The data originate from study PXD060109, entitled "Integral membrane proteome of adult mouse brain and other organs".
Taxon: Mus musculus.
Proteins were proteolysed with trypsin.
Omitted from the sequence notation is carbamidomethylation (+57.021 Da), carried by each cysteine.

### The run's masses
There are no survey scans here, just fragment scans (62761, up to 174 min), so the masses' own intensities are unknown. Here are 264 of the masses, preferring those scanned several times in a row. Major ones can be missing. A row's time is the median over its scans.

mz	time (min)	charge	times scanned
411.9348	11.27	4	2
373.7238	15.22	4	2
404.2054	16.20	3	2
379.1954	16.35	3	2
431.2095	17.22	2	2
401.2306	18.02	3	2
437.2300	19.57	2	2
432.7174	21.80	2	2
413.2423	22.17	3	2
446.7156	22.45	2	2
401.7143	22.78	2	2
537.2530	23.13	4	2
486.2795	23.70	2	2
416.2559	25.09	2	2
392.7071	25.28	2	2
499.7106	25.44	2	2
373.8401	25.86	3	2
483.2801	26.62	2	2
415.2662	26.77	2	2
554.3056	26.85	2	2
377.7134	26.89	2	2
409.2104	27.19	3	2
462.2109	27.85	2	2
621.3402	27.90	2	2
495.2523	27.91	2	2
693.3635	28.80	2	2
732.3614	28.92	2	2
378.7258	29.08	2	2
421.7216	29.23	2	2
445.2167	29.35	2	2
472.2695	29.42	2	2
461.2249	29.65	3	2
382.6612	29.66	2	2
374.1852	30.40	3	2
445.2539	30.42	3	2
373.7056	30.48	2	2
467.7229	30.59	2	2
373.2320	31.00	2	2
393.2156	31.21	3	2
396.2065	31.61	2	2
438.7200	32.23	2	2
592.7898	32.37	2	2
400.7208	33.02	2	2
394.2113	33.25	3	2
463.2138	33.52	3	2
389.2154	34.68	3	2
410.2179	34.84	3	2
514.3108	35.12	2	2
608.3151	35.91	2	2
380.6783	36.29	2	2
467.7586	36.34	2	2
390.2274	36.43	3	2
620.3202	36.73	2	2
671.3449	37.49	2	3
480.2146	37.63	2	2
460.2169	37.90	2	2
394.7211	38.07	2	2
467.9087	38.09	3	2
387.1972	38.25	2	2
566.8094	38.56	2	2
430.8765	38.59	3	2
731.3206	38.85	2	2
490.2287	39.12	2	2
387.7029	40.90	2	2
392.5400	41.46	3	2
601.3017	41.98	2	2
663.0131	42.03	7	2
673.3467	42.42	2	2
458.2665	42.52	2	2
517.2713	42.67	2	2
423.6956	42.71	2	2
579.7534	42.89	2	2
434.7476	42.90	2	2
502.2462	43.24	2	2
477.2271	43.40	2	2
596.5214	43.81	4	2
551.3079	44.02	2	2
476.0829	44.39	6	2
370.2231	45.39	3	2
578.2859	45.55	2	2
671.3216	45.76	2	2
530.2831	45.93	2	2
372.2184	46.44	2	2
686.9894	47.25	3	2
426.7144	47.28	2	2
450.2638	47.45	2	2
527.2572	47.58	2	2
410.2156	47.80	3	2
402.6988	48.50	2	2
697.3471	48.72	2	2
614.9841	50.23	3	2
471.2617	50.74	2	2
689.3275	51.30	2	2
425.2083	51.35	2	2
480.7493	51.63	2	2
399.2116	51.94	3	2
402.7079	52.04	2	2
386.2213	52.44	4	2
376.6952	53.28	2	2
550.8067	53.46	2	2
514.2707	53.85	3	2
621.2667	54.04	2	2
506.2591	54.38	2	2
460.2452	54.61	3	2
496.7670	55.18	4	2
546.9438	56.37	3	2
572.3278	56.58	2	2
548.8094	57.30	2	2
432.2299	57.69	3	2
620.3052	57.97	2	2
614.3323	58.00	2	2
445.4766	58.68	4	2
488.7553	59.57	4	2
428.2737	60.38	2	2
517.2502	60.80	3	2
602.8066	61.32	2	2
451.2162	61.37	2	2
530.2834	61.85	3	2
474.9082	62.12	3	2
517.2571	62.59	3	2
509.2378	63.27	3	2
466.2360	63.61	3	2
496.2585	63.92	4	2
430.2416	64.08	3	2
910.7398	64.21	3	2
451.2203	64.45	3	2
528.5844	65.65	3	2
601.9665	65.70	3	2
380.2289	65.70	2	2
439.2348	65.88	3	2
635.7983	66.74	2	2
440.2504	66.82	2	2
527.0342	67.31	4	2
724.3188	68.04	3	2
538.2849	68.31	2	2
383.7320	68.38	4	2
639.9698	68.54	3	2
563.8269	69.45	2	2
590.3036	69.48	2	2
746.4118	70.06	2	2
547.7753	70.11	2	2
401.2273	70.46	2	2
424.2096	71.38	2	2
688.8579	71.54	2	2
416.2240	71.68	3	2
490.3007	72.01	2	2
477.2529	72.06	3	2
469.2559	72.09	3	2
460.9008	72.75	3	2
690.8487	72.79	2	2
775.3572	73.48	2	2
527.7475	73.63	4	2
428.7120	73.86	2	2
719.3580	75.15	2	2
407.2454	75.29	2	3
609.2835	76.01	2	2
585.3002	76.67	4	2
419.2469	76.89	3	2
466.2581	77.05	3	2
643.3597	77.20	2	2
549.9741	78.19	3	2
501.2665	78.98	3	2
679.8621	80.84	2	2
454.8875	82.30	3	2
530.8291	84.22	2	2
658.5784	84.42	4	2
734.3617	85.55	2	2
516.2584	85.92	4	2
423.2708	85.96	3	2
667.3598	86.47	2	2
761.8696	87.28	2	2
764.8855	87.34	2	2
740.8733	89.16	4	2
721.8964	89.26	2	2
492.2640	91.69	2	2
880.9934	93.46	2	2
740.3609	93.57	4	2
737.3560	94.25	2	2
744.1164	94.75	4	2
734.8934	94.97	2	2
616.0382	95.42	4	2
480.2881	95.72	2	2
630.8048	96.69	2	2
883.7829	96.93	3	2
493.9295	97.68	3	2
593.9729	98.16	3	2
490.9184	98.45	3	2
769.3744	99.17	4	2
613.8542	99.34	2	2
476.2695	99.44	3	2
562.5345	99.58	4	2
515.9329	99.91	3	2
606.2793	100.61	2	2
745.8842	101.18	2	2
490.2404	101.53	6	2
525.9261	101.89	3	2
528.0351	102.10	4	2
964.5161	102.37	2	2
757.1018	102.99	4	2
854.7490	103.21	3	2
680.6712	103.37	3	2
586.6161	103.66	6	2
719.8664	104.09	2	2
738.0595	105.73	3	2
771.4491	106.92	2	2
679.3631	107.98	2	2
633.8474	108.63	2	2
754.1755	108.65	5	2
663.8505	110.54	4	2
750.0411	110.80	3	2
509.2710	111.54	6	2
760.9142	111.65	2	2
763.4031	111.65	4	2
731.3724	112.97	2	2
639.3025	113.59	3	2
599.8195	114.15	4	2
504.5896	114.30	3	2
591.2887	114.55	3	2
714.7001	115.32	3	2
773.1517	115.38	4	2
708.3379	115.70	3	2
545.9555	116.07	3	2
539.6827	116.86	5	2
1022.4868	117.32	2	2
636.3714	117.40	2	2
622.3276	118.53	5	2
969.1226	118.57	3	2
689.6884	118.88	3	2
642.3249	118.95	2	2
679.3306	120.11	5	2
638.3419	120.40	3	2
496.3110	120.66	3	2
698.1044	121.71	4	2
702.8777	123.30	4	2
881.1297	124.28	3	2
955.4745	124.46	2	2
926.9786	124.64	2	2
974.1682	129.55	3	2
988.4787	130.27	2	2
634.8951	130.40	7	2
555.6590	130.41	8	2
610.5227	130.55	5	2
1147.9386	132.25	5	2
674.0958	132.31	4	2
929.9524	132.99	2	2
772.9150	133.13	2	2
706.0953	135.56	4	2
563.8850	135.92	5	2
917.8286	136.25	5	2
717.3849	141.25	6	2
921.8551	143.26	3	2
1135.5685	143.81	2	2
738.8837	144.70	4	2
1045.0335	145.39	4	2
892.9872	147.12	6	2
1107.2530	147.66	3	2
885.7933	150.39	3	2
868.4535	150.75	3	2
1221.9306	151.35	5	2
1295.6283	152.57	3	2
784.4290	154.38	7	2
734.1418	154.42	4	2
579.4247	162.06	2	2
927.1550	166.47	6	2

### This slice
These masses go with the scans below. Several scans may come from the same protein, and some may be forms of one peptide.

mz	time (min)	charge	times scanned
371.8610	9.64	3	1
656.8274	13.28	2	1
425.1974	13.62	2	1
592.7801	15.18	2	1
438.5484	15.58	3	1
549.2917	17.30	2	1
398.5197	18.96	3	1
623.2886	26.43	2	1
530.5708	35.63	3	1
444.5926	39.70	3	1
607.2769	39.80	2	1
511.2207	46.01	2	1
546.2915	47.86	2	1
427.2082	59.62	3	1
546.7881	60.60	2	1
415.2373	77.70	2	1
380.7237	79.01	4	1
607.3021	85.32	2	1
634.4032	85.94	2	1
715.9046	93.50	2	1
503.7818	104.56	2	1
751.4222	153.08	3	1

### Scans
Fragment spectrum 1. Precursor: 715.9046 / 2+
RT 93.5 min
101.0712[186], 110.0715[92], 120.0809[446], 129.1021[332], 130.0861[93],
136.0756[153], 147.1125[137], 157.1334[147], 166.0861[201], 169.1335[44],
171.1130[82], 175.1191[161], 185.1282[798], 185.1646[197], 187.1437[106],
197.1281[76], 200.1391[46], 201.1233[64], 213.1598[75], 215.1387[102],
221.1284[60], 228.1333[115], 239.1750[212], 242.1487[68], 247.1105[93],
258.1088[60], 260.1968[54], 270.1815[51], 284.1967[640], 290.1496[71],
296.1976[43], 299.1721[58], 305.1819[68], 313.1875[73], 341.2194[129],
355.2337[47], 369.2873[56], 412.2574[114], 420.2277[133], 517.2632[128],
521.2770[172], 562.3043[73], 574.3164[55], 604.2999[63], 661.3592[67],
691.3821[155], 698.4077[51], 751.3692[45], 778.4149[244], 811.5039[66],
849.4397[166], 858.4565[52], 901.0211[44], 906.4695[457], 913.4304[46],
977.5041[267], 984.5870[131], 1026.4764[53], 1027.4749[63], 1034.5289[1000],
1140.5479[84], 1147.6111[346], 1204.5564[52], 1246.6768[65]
Hits:
#1 IAVIGAGASGLTCIK - confident, 99%
Marked peaks:
mz,ion
129.10,y1-18
130.09,y1-17
147.11,y1
157.13,a2
171.11,int(AV)
185.13,b2
185.16,int(VI-28)
187.14,int(LT-28)
197.13,int(LT-18)
213.16,int(VI)
215.14,int(LT)
242.15,int(IGA)
260.20,y2
270.18,int(VIG)
284.20,b3
299.17,int(IGAG)
341.22,int(AVIG)
420.23,y3
521.28,y4
574.32,y12^2
691.38,y6
778.41,y7
849.44,y8
906.47,y9
977.50,y10
1034.53,y11
1147.61,y12
1246.68,y13

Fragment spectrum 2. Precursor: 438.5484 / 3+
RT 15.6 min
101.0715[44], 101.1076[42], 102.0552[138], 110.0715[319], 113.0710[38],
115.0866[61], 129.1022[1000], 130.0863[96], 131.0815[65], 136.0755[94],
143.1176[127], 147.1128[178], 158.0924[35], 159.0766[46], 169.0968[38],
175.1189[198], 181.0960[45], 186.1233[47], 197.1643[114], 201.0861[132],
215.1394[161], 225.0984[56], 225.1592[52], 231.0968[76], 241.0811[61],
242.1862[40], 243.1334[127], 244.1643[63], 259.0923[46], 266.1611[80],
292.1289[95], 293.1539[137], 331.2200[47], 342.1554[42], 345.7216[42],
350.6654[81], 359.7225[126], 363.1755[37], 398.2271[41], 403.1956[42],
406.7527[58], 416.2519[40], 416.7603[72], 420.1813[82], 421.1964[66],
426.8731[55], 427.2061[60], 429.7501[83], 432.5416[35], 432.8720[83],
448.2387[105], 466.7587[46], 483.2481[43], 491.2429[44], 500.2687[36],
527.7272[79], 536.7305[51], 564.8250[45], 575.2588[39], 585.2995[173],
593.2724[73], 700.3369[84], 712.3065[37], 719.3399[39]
Hits:
#1 KLEENN(+0.98)HKTEA - fairly confident, 90%
#2 KLEEN(+0.98)NHKTEA - doubtful, 5%
Marked peaks under the best match:
mz,ion
101.11,a1
102.06,imm. E
110.07,imm. H
201.09,y2-18
225.16,b2-17
242.19,b2
293.15,y5^2
342.16,y6-17^2
350.67,y6^2
432.54,precursor-18^3
432.87,precursor-17^3
448.24,y4
483.25,b4-17
500.27,b4
527.73,y9-18^2
536.73,y9^2
585.30,y5
593.27,y10^2
700.34,y6
712.31,b6-17

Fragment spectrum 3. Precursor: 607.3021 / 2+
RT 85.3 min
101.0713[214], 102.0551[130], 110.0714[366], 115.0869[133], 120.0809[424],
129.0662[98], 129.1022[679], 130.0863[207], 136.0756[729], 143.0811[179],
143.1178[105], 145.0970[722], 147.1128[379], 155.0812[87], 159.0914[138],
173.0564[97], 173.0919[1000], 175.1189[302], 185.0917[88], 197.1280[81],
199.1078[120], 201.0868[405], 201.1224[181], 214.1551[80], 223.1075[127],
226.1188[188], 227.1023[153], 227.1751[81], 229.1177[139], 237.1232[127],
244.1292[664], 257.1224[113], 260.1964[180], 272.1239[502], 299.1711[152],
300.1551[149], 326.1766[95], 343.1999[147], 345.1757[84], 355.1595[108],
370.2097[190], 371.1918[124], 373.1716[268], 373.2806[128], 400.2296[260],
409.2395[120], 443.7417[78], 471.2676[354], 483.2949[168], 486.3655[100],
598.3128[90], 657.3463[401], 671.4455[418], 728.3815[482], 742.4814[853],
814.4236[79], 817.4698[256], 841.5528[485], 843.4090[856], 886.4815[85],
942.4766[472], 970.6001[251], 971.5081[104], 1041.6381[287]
Hits:
#1 N(+0.98)GVVDAWAGPAR - confident, 98%
Marked peaks:
mz,ion
159.09,imm. W
173.06,b2
175.12,y1
226.12,int(AGP)
244.13,a3
272.12,b3
343.20,a4
371.19,b4
400.23,y4
471.27,y5
657.35,y6
728.38,y7
843.41,y8
942.48,y9

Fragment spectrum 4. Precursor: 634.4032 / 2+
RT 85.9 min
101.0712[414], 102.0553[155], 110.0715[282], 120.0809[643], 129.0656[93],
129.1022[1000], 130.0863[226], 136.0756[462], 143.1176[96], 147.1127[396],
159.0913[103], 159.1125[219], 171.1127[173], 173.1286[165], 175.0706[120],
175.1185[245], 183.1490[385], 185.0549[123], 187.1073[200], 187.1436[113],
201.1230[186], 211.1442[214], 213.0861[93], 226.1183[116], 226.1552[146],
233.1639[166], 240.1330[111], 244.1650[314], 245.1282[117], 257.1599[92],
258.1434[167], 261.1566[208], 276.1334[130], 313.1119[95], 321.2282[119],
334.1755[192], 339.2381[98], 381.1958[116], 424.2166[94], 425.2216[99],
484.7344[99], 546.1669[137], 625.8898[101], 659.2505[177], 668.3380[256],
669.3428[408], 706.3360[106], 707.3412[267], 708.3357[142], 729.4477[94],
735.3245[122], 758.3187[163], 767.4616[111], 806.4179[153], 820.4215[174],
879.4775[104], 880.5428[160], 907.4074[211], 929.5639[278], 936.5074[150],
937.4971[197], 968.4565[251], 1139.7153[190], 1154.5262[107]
Hits:
#1 KPITVVEILQK - confident, 99%
Marked peaks:
mz,ion
101.07,imm. Q
102.06,imm. E
129.10,y1-18
130.09,y1-17
147.11,y1
226.16,b2
257.16,y2-18
258.14,y2-17
321.23,b3-18
339.24,b3
625.89,precursor-17^2
729.45,y6
767.46,b7
880.54,b8
929.56,y8
1139.72,y10

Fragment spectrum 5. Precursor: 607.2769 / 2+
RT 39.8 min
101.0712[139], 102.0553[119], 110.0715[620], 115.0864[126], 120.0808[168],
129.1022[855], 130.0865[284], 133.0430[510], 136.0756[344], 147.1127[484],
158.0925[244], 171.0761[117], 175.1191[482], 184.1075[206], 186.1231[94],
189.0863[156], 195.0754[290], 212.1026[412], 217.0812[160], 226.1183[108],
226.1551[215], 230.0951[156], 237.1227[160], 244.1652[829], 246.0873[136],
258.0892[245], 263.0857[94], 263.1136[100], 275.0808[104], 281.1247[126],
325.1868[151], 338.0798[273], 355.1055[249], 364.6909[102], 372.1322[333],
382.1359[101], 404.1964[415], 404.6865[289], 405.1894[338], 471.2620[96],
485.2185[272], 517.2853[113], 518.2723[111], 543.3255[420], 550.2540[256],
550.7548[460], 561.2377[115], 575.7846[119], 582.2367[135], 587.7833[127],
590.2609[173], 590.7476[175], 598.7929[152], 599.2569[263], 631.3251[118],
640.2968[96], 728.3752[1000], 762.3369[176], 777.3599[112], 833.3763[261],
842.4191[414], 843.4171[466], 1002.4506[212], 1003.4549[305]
Hits:
#1 NPCNPNLCPK - confident, 99%
Marked peaks:
mz,ion
129.10,y1-18
130.09,y1-17
133.04,imm. C(cam)
147.11,y1
184.11,a2
195.08,b2-17
212.10,b2
226.16,y2-18
244.17,y2
325.19,int(PNL)
355.11,b3-17
364.69,y6^2
372.13,b3
404.20,y3
485.22,int(PNLC)
517.29,y4
550.25,y9^2
631.33,y5
728.38,y6
842.42,y7
1002.45,y8

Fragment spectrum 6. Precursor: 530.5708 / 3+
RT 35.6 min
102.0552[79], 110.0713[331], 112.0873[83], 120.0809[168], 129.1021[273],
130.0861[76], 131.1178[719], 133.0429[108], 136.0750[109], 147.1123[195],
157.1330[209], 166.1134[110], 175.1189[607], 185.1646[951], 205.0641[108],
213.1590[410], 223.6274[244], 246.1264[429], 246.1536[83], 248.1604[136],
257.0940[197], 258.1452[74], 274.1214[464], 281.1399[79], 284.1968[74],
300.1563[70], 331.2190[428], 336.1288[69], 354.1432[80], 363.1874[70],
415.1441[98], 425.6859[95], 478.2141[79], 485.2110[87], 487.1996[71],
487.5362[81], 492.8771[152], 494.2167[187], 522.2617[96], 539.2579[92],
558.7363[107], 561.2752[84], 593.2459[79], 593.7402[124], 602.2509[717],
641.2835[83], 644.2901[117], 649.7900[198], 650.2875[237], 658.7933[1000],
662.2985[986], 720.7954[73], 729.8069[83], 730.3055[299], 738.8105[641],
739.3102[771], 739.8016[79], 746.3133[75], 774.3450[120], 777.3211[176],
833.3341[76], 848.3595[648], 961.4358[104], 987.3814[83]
Hits:
#1 LCLSEHSSDDDRR - confident, 99%
Marked peaks:
mz,ion
102.06,imm. E
110.07,imm. H
112.09,imm. R-17
133.04,imm. C(cam)
166.11,y2^2
175.12,y1
223.63,y3^2
246.13,a2
274.12,b2
281.14,y4^2
331.22,y2
336.13,int(SEH-18)
354.14,int(SEH)
425.69,y7^2
485.21,y8-18^2
492.88,y12^3
494.22,y8^2
558.74,y9^2
561.28,y4
593.25,y10-18^2
593.74,y10-17^2
602.25,y10^2
649.79,y11-18^2
650.29,y11-17^2
658.79,y11^2
729.81,y12-18^2
738.81,y12^2
739.31,y12^2 isotope
746.31,y6-17
833.33,y7-17

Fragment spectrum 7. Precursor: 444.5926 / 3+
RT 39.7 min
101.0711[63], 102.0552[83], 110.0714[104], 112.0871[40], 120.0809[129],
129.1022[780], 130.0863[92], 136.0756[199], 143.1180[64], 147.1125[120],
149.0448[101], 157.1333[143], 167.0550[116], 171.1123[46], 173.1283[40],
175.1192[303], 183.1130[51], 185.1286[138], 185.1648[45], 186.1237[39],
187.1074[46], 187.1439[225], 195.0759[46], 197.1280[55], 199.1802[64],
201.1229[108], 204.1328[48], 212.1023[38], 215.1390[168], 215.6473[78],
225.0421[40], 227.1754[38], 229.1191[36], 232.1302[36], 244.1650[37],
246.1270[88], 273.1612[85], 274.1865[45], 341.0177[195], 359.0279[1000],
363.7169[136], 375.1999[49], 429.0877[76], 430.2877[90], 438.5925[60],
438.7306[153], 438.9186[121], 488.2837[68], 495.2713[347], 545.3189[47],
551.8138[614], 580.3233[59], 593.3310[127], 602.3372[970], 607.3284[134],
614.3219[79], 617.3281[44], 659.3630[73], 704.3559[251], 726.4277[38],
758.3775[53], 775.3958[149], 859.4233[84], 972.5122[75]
Hits:
#1 KTILTTEDRVR - confident, 99%
Marked peaks:
mz,ion
102.06,imm. E
112.09,imm. R-17
175.12,y1
215.65,y3^2
273.16,y4^2
274.19,y2
430.29,y3
438.59,precursor-18^3
438.73,y7^2
438.92,precursor-17^3
495.27,y8^2
545.32,y4
551.81,y9^2
593.33,y10-18^2
602.34,y10^2
758.38,y6-17
859.42,y7-17
972.51,y8-17

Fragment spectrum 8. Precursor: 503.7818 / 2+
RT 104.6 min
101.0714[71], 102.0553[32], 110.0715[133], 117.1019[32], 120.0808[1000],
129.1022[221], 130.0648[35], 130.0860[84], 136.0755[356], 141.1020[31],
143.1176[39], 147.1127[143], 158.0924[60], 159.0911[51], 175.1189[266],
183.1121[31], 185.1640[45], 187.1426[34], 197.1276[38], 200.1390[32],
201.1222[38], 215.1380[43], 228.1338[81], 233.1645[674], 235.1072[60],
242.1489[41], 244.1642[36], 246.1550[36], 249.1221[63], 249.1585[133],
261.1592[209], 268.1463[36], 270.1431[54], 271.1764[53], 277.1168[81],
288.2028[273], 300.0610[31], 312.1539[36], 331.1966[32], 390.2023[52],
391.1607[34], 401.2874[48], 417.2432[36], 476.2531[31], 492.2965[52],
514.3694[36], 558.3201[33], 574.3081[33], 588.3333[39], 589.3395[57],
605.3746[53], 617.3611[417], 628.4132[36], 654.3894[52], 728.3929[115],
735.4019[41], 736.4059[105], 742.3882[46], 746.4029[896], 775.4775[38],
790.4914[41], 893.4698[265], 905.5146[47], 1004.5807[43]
Hits:
#1 LFELSELR - fairly confident, 85%
Marked peaks:
mz,ion
102.06,imm. E
120.08,imm. F
158.09,y1-17
175.12,y1
183.11,int(LS-18)
201.12,int(LS)
233.16,a2
249.12,int(FE-28)
261.16,b2
271.18,y2-17
277.12,int(FE)
288.20,y2
390.20,b3
417.24,y3
617.36,y5
728.39,y6-18
746.40,y6
893.47,y7

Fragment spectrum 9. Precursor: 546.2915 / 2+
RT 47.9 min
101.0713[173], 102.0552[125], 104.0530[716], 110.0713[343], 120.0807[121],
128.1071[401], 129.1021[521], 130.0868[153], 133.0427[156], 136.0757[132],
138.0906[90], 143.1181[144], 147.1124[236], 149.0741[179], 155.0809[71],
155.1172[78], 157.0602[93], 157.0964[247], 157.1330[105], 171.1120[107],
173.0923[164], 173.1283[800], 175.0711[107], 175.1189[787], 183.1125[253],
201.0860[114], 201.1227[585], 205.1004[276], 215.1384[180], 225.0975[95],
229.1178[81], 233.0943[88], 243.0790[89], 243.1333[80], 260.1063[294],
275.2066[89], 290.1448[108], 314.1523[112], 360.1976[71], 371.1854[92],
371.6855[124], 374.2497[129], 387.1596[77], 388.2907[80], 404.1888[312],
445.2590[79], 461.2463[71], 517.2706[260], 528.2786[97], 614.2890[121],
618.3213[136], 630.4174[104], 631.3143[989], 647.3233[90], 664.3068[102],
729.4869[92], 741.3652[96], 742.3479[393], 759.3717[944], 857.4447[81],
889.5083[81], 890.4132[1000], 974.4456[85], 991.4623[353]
Hits:
#1 SDCVEILKK - fairly confident, 90%
Marked peaks:
mz,ion
102.06,imm. E
129.10,y1-18
130.09,y1-17
133.04,imm. C(cam)
147.11,y1
175.07,a2
275.21,y2
388.29,y3
445.26,y7^2
630.42,y5
729.49,y6
889.51,y7

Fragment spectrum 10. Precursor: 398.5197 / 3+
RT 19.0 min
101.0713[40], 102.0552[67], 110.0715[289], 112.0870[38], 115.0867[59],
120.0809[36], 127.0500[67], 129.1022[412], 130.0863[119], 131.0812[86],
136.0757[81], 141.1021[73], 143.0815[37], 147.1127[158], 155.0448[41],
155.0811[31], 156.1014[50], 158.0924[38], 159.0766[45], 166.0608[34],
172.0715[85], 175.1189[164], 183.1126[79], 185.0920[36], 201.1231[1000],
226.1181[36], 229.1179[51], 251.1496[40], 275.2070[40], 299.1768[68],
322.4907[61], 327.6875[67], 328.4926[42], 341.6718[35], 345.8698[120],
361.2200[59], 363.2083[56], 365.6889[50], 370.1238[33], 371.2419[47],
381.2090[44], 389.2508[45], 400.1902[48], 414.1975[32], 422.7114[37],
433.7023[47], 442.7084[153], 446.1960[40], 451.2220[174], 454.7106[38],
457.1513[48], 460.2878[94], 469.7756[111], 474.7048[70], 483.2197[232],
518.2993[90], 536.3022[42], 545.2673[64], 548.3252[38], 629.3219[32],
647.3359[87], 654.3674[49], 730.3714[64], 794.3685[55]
Hits:
#1 DLGNM(+15.99)EENKK - confident, 99%
Marked peaks:
mz,ion
102.06,imm. E
129.10,y1-18
130.09,y1-17
147.11,y1
201.12,a2
229.12,b2
275.21,y2
371.24,y3-18
389.25,y3
422.71,y7-64^2
446.20,y7-17^2
451.22,y8-64^2
454.71,y7^2
474.70,y8-17^2
483.22,y8^2
518.30,y4
629.32,y5-18
647.34,y5
730.37,y6-64
794.37,y6

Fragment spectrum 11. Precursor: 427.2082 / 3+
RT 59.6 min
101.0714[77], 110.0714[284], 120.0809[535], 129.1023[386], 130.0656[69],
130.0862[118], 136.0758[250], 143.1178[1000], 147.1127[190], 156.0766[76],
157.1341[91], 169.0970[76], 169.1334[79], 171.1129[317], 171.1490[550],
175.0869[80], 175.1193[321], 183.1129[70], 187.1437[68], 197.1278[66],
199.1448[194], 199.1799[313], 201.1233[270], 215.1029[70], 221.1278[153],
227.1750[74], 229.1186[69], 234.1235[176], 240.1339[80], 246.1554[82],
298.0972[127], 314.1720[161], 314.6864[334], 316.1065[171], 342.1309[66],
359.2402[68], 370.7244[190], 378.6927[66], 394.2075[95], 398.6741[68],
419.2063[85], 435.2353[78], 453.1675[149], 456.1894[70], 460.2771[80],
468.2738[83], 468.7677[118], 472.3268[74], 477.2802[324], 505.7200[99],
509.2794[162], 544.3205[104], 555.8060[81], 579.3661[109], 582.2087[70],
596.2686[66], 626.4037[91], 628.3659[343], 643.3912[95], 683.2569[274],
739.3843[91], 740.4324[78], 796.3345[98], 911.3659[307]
Hits:
#1 AVVVDITEHCH - confident, 99%
Marked peaks:
mz,ion
110.07,imm. H
143.12,a2
156.08,y1
171.11,b2
298.10,y2-18
314.17,int(VVD)
316.11,y2
342.13,y5^2
398.67,y6^2
453.17,y3
456.19,y7^2
505.72,y8^2
582.21,y4
683.26,y5
796.33,y6
911.37,y7

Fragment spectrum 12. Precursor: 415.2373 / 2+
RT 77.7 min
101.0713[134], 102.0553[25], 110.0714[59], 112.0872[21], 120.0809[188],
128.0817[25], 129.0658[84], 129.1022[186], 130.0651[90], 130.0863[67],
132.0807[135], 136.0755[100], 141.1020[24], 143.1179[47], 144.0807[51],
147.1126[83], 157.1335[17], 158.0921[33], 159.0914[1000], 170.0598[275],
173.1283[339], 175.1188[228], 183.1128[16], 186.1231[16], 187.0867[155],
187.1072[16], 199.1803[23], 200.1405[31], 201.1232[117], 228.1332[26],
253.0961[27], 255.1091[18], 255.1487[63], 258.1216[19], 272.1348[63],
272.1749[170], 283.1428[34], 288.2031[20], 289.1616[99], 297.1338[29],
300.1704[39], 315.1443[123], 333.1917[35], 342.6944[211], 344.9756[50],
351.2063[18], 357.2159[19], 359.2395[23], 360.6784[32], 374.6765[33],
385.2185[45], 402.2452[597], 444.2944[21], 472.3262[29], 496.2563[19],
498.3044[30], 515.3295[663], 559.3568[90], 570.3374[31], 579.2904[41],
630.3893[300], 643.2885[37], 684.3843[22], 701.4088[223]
Hits:
#1 GAWILNR - confident, 99%
Marked peaks:
mz,ion
101.07,a2
112.09,imm. R-17
129.07,b2
158.09,y1-17
159.09,imm. W
175.12,y1
200.14,int(LN-28)
228.13,int(LN)
258.12,int(AW)
272.13,y2-17
272.17,int(WI-28)
289.16,y2
297.13,b3-18
300.17,int(WI)
315.14,b3
342.69,y5-17^2
351.21,y5^2
385.22,y3-17
402.25,y3
498.30,y4-17
515.33,y4
684.38,y5-17
701.41,y5

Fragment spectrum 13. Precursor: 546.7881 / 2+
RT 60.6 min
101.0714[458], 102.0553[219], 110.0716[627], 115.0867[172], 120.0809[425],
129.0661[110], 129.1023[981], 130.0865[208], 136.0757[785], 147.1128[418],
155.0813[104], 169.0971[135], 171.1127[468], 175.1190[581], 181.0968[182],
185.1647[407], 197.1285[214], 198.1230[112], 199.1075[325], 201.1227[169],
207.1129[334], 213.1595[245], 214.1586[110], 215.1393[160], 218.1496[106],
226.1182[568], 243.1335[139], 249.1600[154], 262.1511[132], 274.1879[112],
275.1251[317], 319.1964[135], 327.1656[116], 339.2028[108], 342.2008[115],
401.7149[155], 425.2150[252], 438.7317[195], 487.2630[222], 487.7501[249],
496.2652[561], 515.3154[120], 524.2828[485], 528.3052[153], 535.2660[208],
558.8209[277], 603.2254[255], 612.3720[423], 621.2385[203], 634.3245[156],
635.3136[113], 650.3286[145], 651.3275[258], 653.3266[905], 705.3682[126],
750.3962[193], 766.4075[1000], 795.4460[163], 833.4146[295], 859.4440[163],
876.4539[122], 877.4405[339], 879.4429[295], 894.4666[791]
Hits:
#1 TPQIQ(+0.98)VYSR - confident, 99%
Marked peaks:
mz,ion
101.07,imm. Q
136.08,imm. Y
171.11,a2
175.12,y1
181.10,b2-18
198.12,int(PQ-28)
199.11,b2
215.14,int(IQ(+0.98)-28)
226.12,int(PQ)
243.13,int(IQ(+0.98))
262.15,y2
327.17,b3
339.20,int(PQI)
342.20,int(IQ(+0.98)V)
425.22,y3
438.73,y7-18^2
487.26,y8-18^2
487.75,y8-17^2
496.27,y8^2
524.28,y4
635.31,y5-18
651.33,b6-17
653.33,y5
766.41,y6
876.45,y7-18
877.44,y7-17
894.47,y7

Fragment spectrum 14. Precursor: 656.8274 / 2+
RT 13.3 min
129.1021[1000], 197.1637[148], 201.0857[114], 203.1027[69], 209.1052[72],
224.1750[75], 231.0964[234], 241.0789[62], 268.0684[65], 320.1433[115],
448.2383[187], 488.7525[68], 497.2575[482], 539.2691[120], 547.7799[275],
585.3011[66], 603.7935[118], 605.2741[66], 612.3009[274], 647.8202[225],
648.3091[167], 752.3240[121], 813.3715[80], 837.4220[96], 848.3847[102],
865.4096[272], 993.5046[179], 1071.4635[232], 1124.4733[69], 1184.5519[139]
Hits:
#1 KLEENNHKTEA - confident, 99%
Marked peaks:
mz,ion
201.09,y2-18
203.10,int(TE-28)
224.18,b2-18
231.10,int(TE)
320.14,y3
448.24,y4
497.26,b8^2
539.27,b9-17^2
547.78,b9^2
585.30,y5
603.79,b10-17^2
612.30,b10^2
647.82,precursor-18^2
648.31,precursor-17^2
813.37,y7
837.42,a7
848.38,b7-17
865.41,b7
993.50,b8
1071.46,y9
1184.55,y10

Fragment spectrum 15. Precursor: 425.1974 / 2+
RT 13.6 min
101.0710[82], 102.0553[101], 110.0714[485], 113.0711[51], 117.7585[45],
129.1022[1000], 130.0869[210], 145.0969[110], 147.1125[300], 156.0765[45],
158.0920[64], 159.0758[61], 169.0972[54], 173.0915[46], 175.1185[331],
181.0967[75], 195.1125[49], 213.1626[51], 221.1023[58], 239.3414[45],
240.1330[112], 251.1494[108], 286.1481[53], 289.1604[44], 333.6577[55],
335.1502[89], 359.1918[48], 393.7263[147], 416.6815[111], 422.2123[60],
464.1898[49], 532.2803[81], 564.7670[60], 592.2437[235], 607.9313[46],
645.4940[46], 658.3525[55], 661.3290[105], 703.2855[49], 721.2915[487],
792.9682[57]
Hits: no peptide assigned

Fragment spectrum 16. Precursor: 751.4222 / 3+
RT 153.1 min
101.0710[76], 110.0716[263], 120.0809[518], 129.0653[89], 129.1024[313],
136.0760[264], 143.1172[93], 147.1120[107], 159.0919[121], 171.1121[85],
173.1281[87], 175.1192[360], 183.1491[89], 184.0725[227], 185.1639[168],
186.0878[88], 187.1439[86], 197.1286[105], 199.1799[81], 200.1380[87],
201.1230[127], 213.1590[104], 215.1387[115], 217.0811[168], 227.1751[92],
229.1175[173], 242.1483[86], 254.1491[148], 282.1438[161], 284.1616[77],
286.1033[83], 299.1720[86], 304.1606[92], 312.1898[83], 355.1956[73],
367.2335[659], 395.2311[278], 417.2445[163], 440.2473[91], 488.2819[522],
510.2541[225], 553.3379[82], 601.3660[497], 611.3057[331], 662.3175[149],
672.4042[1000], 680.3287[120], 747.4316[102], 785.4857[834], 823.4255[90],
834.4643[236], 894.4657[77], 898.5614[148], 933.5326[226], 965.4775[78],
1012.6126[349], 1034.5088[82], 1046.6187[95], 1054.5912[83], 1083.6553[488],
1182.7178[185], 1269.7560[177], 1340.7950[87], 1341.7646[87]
Hits:
#1 (-17.03)-QGLIDTSLTASVANLLAIAIER - confident, 99%
Marked peaks:
mz,ion
101.07,imm. Q
143.12,int(GL-28)
171.11,int(GL)
173.13,int(SL-28)
175.12,y1
186.09,int(AN)
187.14,int(LT-28)
197.13,int(LT-18)
199.18,int(LI-28)
201.12,int(SL)
215.14,int(LT)
217.08,int(DT)
227.18,int(LI)
229.12,int(ID)
254.15,a3
282.14,b3
299.17,int(ANL)
304.16,y2
367.23,a4
395.23,b4
417.24,y3
488.28,y4
510.25,b5
601.37,y5
611.31,b6
672.40,y6
680.33,b7-18
785.49,y7
894.47,b9-18
898.56,y8
1012.61,y9
1083.66,y10
1182.72,y11
1269.76,y12
1340.80,y13

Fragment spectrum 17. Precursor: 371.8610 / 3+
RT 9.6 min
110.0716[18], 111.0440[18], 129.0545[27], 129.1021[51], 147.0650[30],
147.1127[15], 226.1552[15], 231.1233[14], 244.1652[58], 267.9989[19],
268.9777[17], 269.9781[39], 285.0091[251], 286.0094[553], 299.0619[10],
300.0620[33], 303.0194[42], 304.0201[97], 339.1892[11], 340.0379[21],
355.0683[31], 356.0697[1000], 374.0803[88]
Hits:
#1 VKHASM(+15.99)AEPK - tentative, 60%
Marked peaks:
mz,ion
110.07,imm. H
129.10,y1-18
147.11,y1
226.16,y2-18
244.17,y2

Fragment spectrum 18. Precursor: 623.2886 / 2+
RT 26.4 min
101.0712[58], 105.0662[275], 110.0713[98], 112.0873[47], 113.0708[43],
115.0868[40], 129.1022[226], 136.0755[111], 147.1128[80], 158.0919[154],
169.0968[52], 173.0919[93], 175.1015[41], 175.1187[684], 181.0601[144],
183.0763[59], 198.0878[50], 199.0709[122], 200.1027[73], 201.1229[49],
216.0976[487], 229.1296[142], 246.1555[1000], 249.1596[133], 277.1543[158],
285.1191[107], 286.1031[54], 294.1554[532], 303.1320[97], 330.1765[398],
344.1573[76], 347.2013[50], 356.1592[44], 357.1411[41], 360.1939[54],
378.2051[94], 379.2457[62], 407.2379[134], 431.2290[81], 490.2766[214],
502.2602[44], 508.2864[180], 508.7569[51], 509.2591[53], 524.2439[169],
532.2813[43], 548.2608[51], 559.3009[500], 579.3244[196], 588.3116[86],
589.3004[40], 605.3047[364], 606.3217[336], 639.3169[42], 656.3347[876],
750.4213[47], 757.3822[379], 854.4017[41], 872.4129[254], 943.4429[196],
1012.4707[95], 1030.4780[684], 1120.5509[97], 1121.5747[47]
Hits:
#1 SQSADTPGPTER - confident, 99%
Marked peaks:
mz,ion
101.07,imm. Q
112.09,imm. R-17
158.09,y1-17
175.12,y1
198.09,b2-18
199.07,b2-17
216.10,b2
285.12,b3-18
286.10,b3-17
303.13,b3
356.16,b4-18
357.14,b4-17
502.26,y4
656.33,y6
757.38,y7
854.40,y8-18
872.41,y8
943.44,y9
1012.47,y10-18
1030.48,y10

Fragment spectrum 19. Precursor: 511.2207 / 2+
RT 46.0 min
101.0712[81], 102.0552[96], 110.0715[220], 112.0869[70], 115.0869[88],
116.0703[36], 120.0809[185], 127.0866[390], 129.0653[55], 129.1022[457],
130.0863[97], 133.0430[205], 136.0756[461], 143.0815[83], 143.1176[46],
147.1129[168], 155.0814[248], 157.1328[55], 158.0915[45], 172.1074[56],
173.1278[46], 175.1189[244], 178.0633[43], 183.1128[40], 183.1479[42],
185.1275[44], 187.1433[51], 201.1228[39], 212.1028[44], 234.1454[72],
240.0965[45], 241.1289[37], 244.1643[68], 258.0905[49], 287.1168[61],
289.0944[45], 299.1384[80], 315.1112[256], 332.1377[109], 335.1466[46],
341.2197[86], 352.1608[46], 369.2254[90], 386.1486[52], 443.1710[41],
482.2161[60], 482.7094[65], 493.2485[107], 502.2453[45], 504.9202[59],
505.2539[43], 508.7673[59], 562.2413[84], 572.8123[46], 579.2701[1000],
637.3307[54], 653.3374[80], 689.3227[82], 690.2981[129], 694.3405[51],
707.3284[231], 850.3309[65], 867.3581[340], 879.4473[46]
Hits:
#1 GPCQPFCR - confident, 99%
Marked peaks:
mz,ion
101.07,imm. Q
112.09,imm. R-17
120.08,imm. F
127.09,a2
133.04,imm. C(cam)
155.08,b2
158.09,y1-17
175.12,y1
258.09,int(PC)
287.12,a3
289.09,int(CQ)
315.11,b3
335.15,y2
386.15,int(PCQ)
443.17,b4
482.22,y3
482.71,y7^2
562.24,y4-17
579.27,y4
690.30,y5-17
707.33,y5
850.33,y6-17
867.36,y6

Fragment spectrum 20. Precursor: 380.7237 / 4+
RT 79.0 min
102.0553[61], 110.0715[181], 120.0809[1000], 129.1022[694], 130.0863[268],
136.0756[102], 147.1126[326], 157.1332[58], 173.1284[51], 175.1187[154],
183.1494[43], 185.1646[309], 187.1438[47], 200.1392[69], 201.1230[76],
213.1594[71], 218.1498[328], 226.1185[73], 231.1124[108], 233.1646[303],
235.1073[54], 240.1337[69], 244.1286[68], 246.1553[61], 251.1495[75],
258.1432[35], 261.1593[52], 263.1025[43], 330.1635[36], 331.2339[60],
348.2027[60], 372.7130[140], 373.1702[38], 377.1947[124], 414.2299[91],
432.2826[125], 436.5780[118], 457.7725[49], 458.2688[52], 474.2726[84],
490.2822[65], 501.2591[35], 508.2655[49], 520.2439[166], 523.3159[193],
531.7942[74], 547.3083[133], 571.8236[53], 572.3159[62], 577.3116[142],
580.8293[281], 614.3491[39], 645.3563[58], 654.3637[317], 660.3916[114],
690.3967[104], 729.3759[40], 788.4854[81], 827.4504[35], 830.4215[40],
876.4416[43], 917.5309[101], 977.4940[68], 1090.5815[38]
Hits:
#1 VLFDKEKLDTIAK - confident, 99%
Marked peaks:
mz,ion
102.06,imm. E
120.08,imm. F
129.10,y1-18
130.09,y1-17
147.11,y1
185.16,a2
200.14,y2-18
201.12,y2-17
213.16,b2
218.15,y2
233.16,int(LF-28)
235.11,int(FD-28)
240.13,int(KE-18)
244.13,int(DK)
258.14,int(KE)
261.16,int(LF)
263.10,int(FD)
330.16,int(LDT)
331.23,y3
373.17,int(DKE)
432.28,y4
436.58,y11^3
474.27,y12^3
520.24,int(FDKE)
523.32,y9^2
547.31,y5
571.82,y10-18^2
572.32,y10-17^2
580.83,y10^2
645.36,y11-18^2
654.36,y11^2
660.39,y6
788.49,y7
917.53,y8

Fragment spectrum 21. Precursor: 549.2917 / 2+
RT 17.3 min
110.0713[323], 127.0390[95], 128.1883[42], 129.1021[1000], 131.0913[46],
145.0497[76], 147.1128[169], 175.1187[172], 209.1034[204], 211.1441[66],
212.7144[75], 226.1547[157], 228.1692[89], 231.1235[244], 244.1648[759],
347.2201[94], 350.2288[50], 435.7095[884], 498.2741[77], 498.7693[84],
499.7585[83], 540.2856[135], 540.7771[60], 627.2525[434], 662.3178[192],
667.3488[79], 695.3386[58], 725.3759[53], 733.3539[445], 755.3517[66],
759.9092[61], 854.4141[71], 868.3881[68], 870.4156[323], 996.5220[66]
Hits:
#1 VKHASMAEPK - confident, 99%
Marked peaks:
mz,ion
110.07,imm. H
129.10,y1-18
147.11,y1
209.10,int(HA)
211.14,b2-17
226.15,y2-18
228.17,b2
244.16,y2
347.22,b3-18
435.71,y8^2
499.76,y9^2
540.29,precursor-18^2
540.78,precursor-17^2
662.32,y6
725.38,b7
733.35,y7
854.41,b8
870.42,y8

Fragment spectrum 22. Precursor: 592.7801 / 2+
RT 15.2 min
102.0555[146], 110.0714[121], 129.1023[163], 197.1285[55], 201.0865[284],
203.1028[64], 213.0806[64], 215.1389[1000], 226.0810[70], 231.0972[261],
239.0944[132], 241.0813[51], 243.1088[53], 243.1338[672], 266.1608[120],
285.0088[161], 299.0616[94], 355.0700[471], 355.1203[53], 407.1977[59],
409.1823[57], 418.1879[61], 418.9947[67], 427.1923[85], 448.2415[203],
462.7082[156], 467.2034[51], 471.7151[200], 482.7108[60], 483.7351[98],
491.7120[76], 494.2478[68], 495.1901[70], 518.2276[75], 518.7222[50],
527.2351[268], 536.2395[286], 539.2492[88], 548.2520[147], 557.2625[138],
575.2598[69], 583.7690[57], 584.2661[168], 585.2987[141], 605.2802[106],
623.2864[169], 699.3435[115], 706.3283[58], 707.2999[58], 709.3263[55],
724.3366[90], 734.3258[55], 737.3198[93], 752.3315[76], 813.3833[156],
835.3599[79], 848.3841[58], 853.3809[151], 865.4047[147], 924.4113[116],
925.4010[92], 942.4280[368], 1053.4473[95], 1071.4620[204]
Relative to scan 14, the neutral mass is about 128.09 Da lighter. Recurring here: that scan's y4, y5, y7 and y9. Moved by the same mass, divided by the ion's charge: scan 14's b7 to 737.32 (b6 here), b8 to 865.40 (b7 here), b9^2 to 483.74 (b8^2 here), b10^2 to 548.25 (b9^2 here).
Hits:
#1 LEENNHKTEA - confident, 99%
Marked peaks:
mz,ion
102.06,imm. E
110.07,imm. H
201.09,y2-18
203.10,int(TE-28)
215.14,a2
231.10,int(TE)
243.13,b2
266.16,int(HK)
407.20,y7^2
448.24,y4
462.71,y8-18^2
471.72,y8^2
483.74,b8^2
494.25,int(NNHK)
527.24,y9-18^2
536.24,y9^2
539.25,b9-18^2
548.25,b9^2
583.77,precursor-18^2
584.27,precursor-17^2
585.30,y5
699.34,y6
709.33,a6
737.32,b6
813.38,y7
848.38,b7-17
865.40,b7
924.41,y8-18
925.40,y8-17
942.43,y8
1053.45,y9-18
1071.46,y9

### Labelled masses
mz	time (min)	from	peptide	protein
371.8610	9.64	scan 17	VKHASM(+15.99)AEPK (uncertain)	B2m, if the peptide is right
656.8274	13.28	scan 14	KLEENNHKTEA	Alcam
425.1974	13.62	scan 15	unknown	-
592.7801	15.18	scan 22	LEENNHKTEA	Alcam
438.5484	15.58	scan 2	KLEENN(+0.98)HKTEA (site uncertain)	Alcam
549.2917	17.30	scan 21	VKHASMAEPK	B2m
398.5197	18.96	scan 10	DLGNM(+15.99)EENKK	Alcam
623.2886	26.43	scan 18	SQSADTPGPTER	Homer3
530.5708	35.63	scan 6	LCLSEHSSDDDRR	Reck
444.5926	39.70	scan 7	KTILTTEDRVR	Fmo5
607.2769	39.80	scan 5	NPCNPNLCPK	Reck
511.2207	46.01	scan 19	GPCQPFCR	Reck
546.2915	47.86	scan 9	SDCVEILKK	Reck
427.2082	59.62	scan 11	AVVVDITEHCH	Slc31a1
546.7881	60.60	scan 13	TPQIQ(+0.98)VYSR	B2m
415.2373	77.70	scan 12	GAWILNR	Fmo5
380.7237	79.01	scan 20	VLFDKEKLDTIAK	Reck
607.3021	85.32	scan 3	N(+0.98)GVVDAWAGPAR	Spn
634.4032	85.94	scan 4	KPITVVEILQK	Reck
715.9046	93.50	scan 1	IAVIGAGASGLTCIK	Fmo5
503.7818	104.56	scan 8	LFELSELR	Homer3
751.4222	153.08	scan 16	(-17.03)-QGLIDTSLTASVANLLAIAIER	Lpar1

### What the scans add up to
- Scans 1, 7 and 12: 3 peptides of Flavin-containing monooxygenase 5 (Fmo5, P97872). These scans cover residues 6-20, 218-224 and 486-496 of its 533 residues.
- Scans 2, 10, 14 and 22: 3 peptides of CD166 antigen (Alcam, Q61490). These scans cover residues 564-583 of its 583 residues.
- Scans 4, 5, 6, 9, 19 and 20: 6 peptides of Reversion-inducing cysteine-rich protein with Kazal motifs (Reck, Q9Z0J1). These scans cover residues 434-442, 614-626, 675-684, 748-755, 834-846 and 851-861 of its 971 residues.
- Scans 8 and 18: 2 peptides of Homer protein homolog 3 (Homer3, Q99JP6). These scans cover residues 157-168 and 338-345 of its 356 residues.
- Scans 13 and 21: 2 peptides of Beta-2-microglobulin (B2m, P01887). These scans cover residues 24-32 and 102-111 of its 119 residues. Scan 17 may belong here too.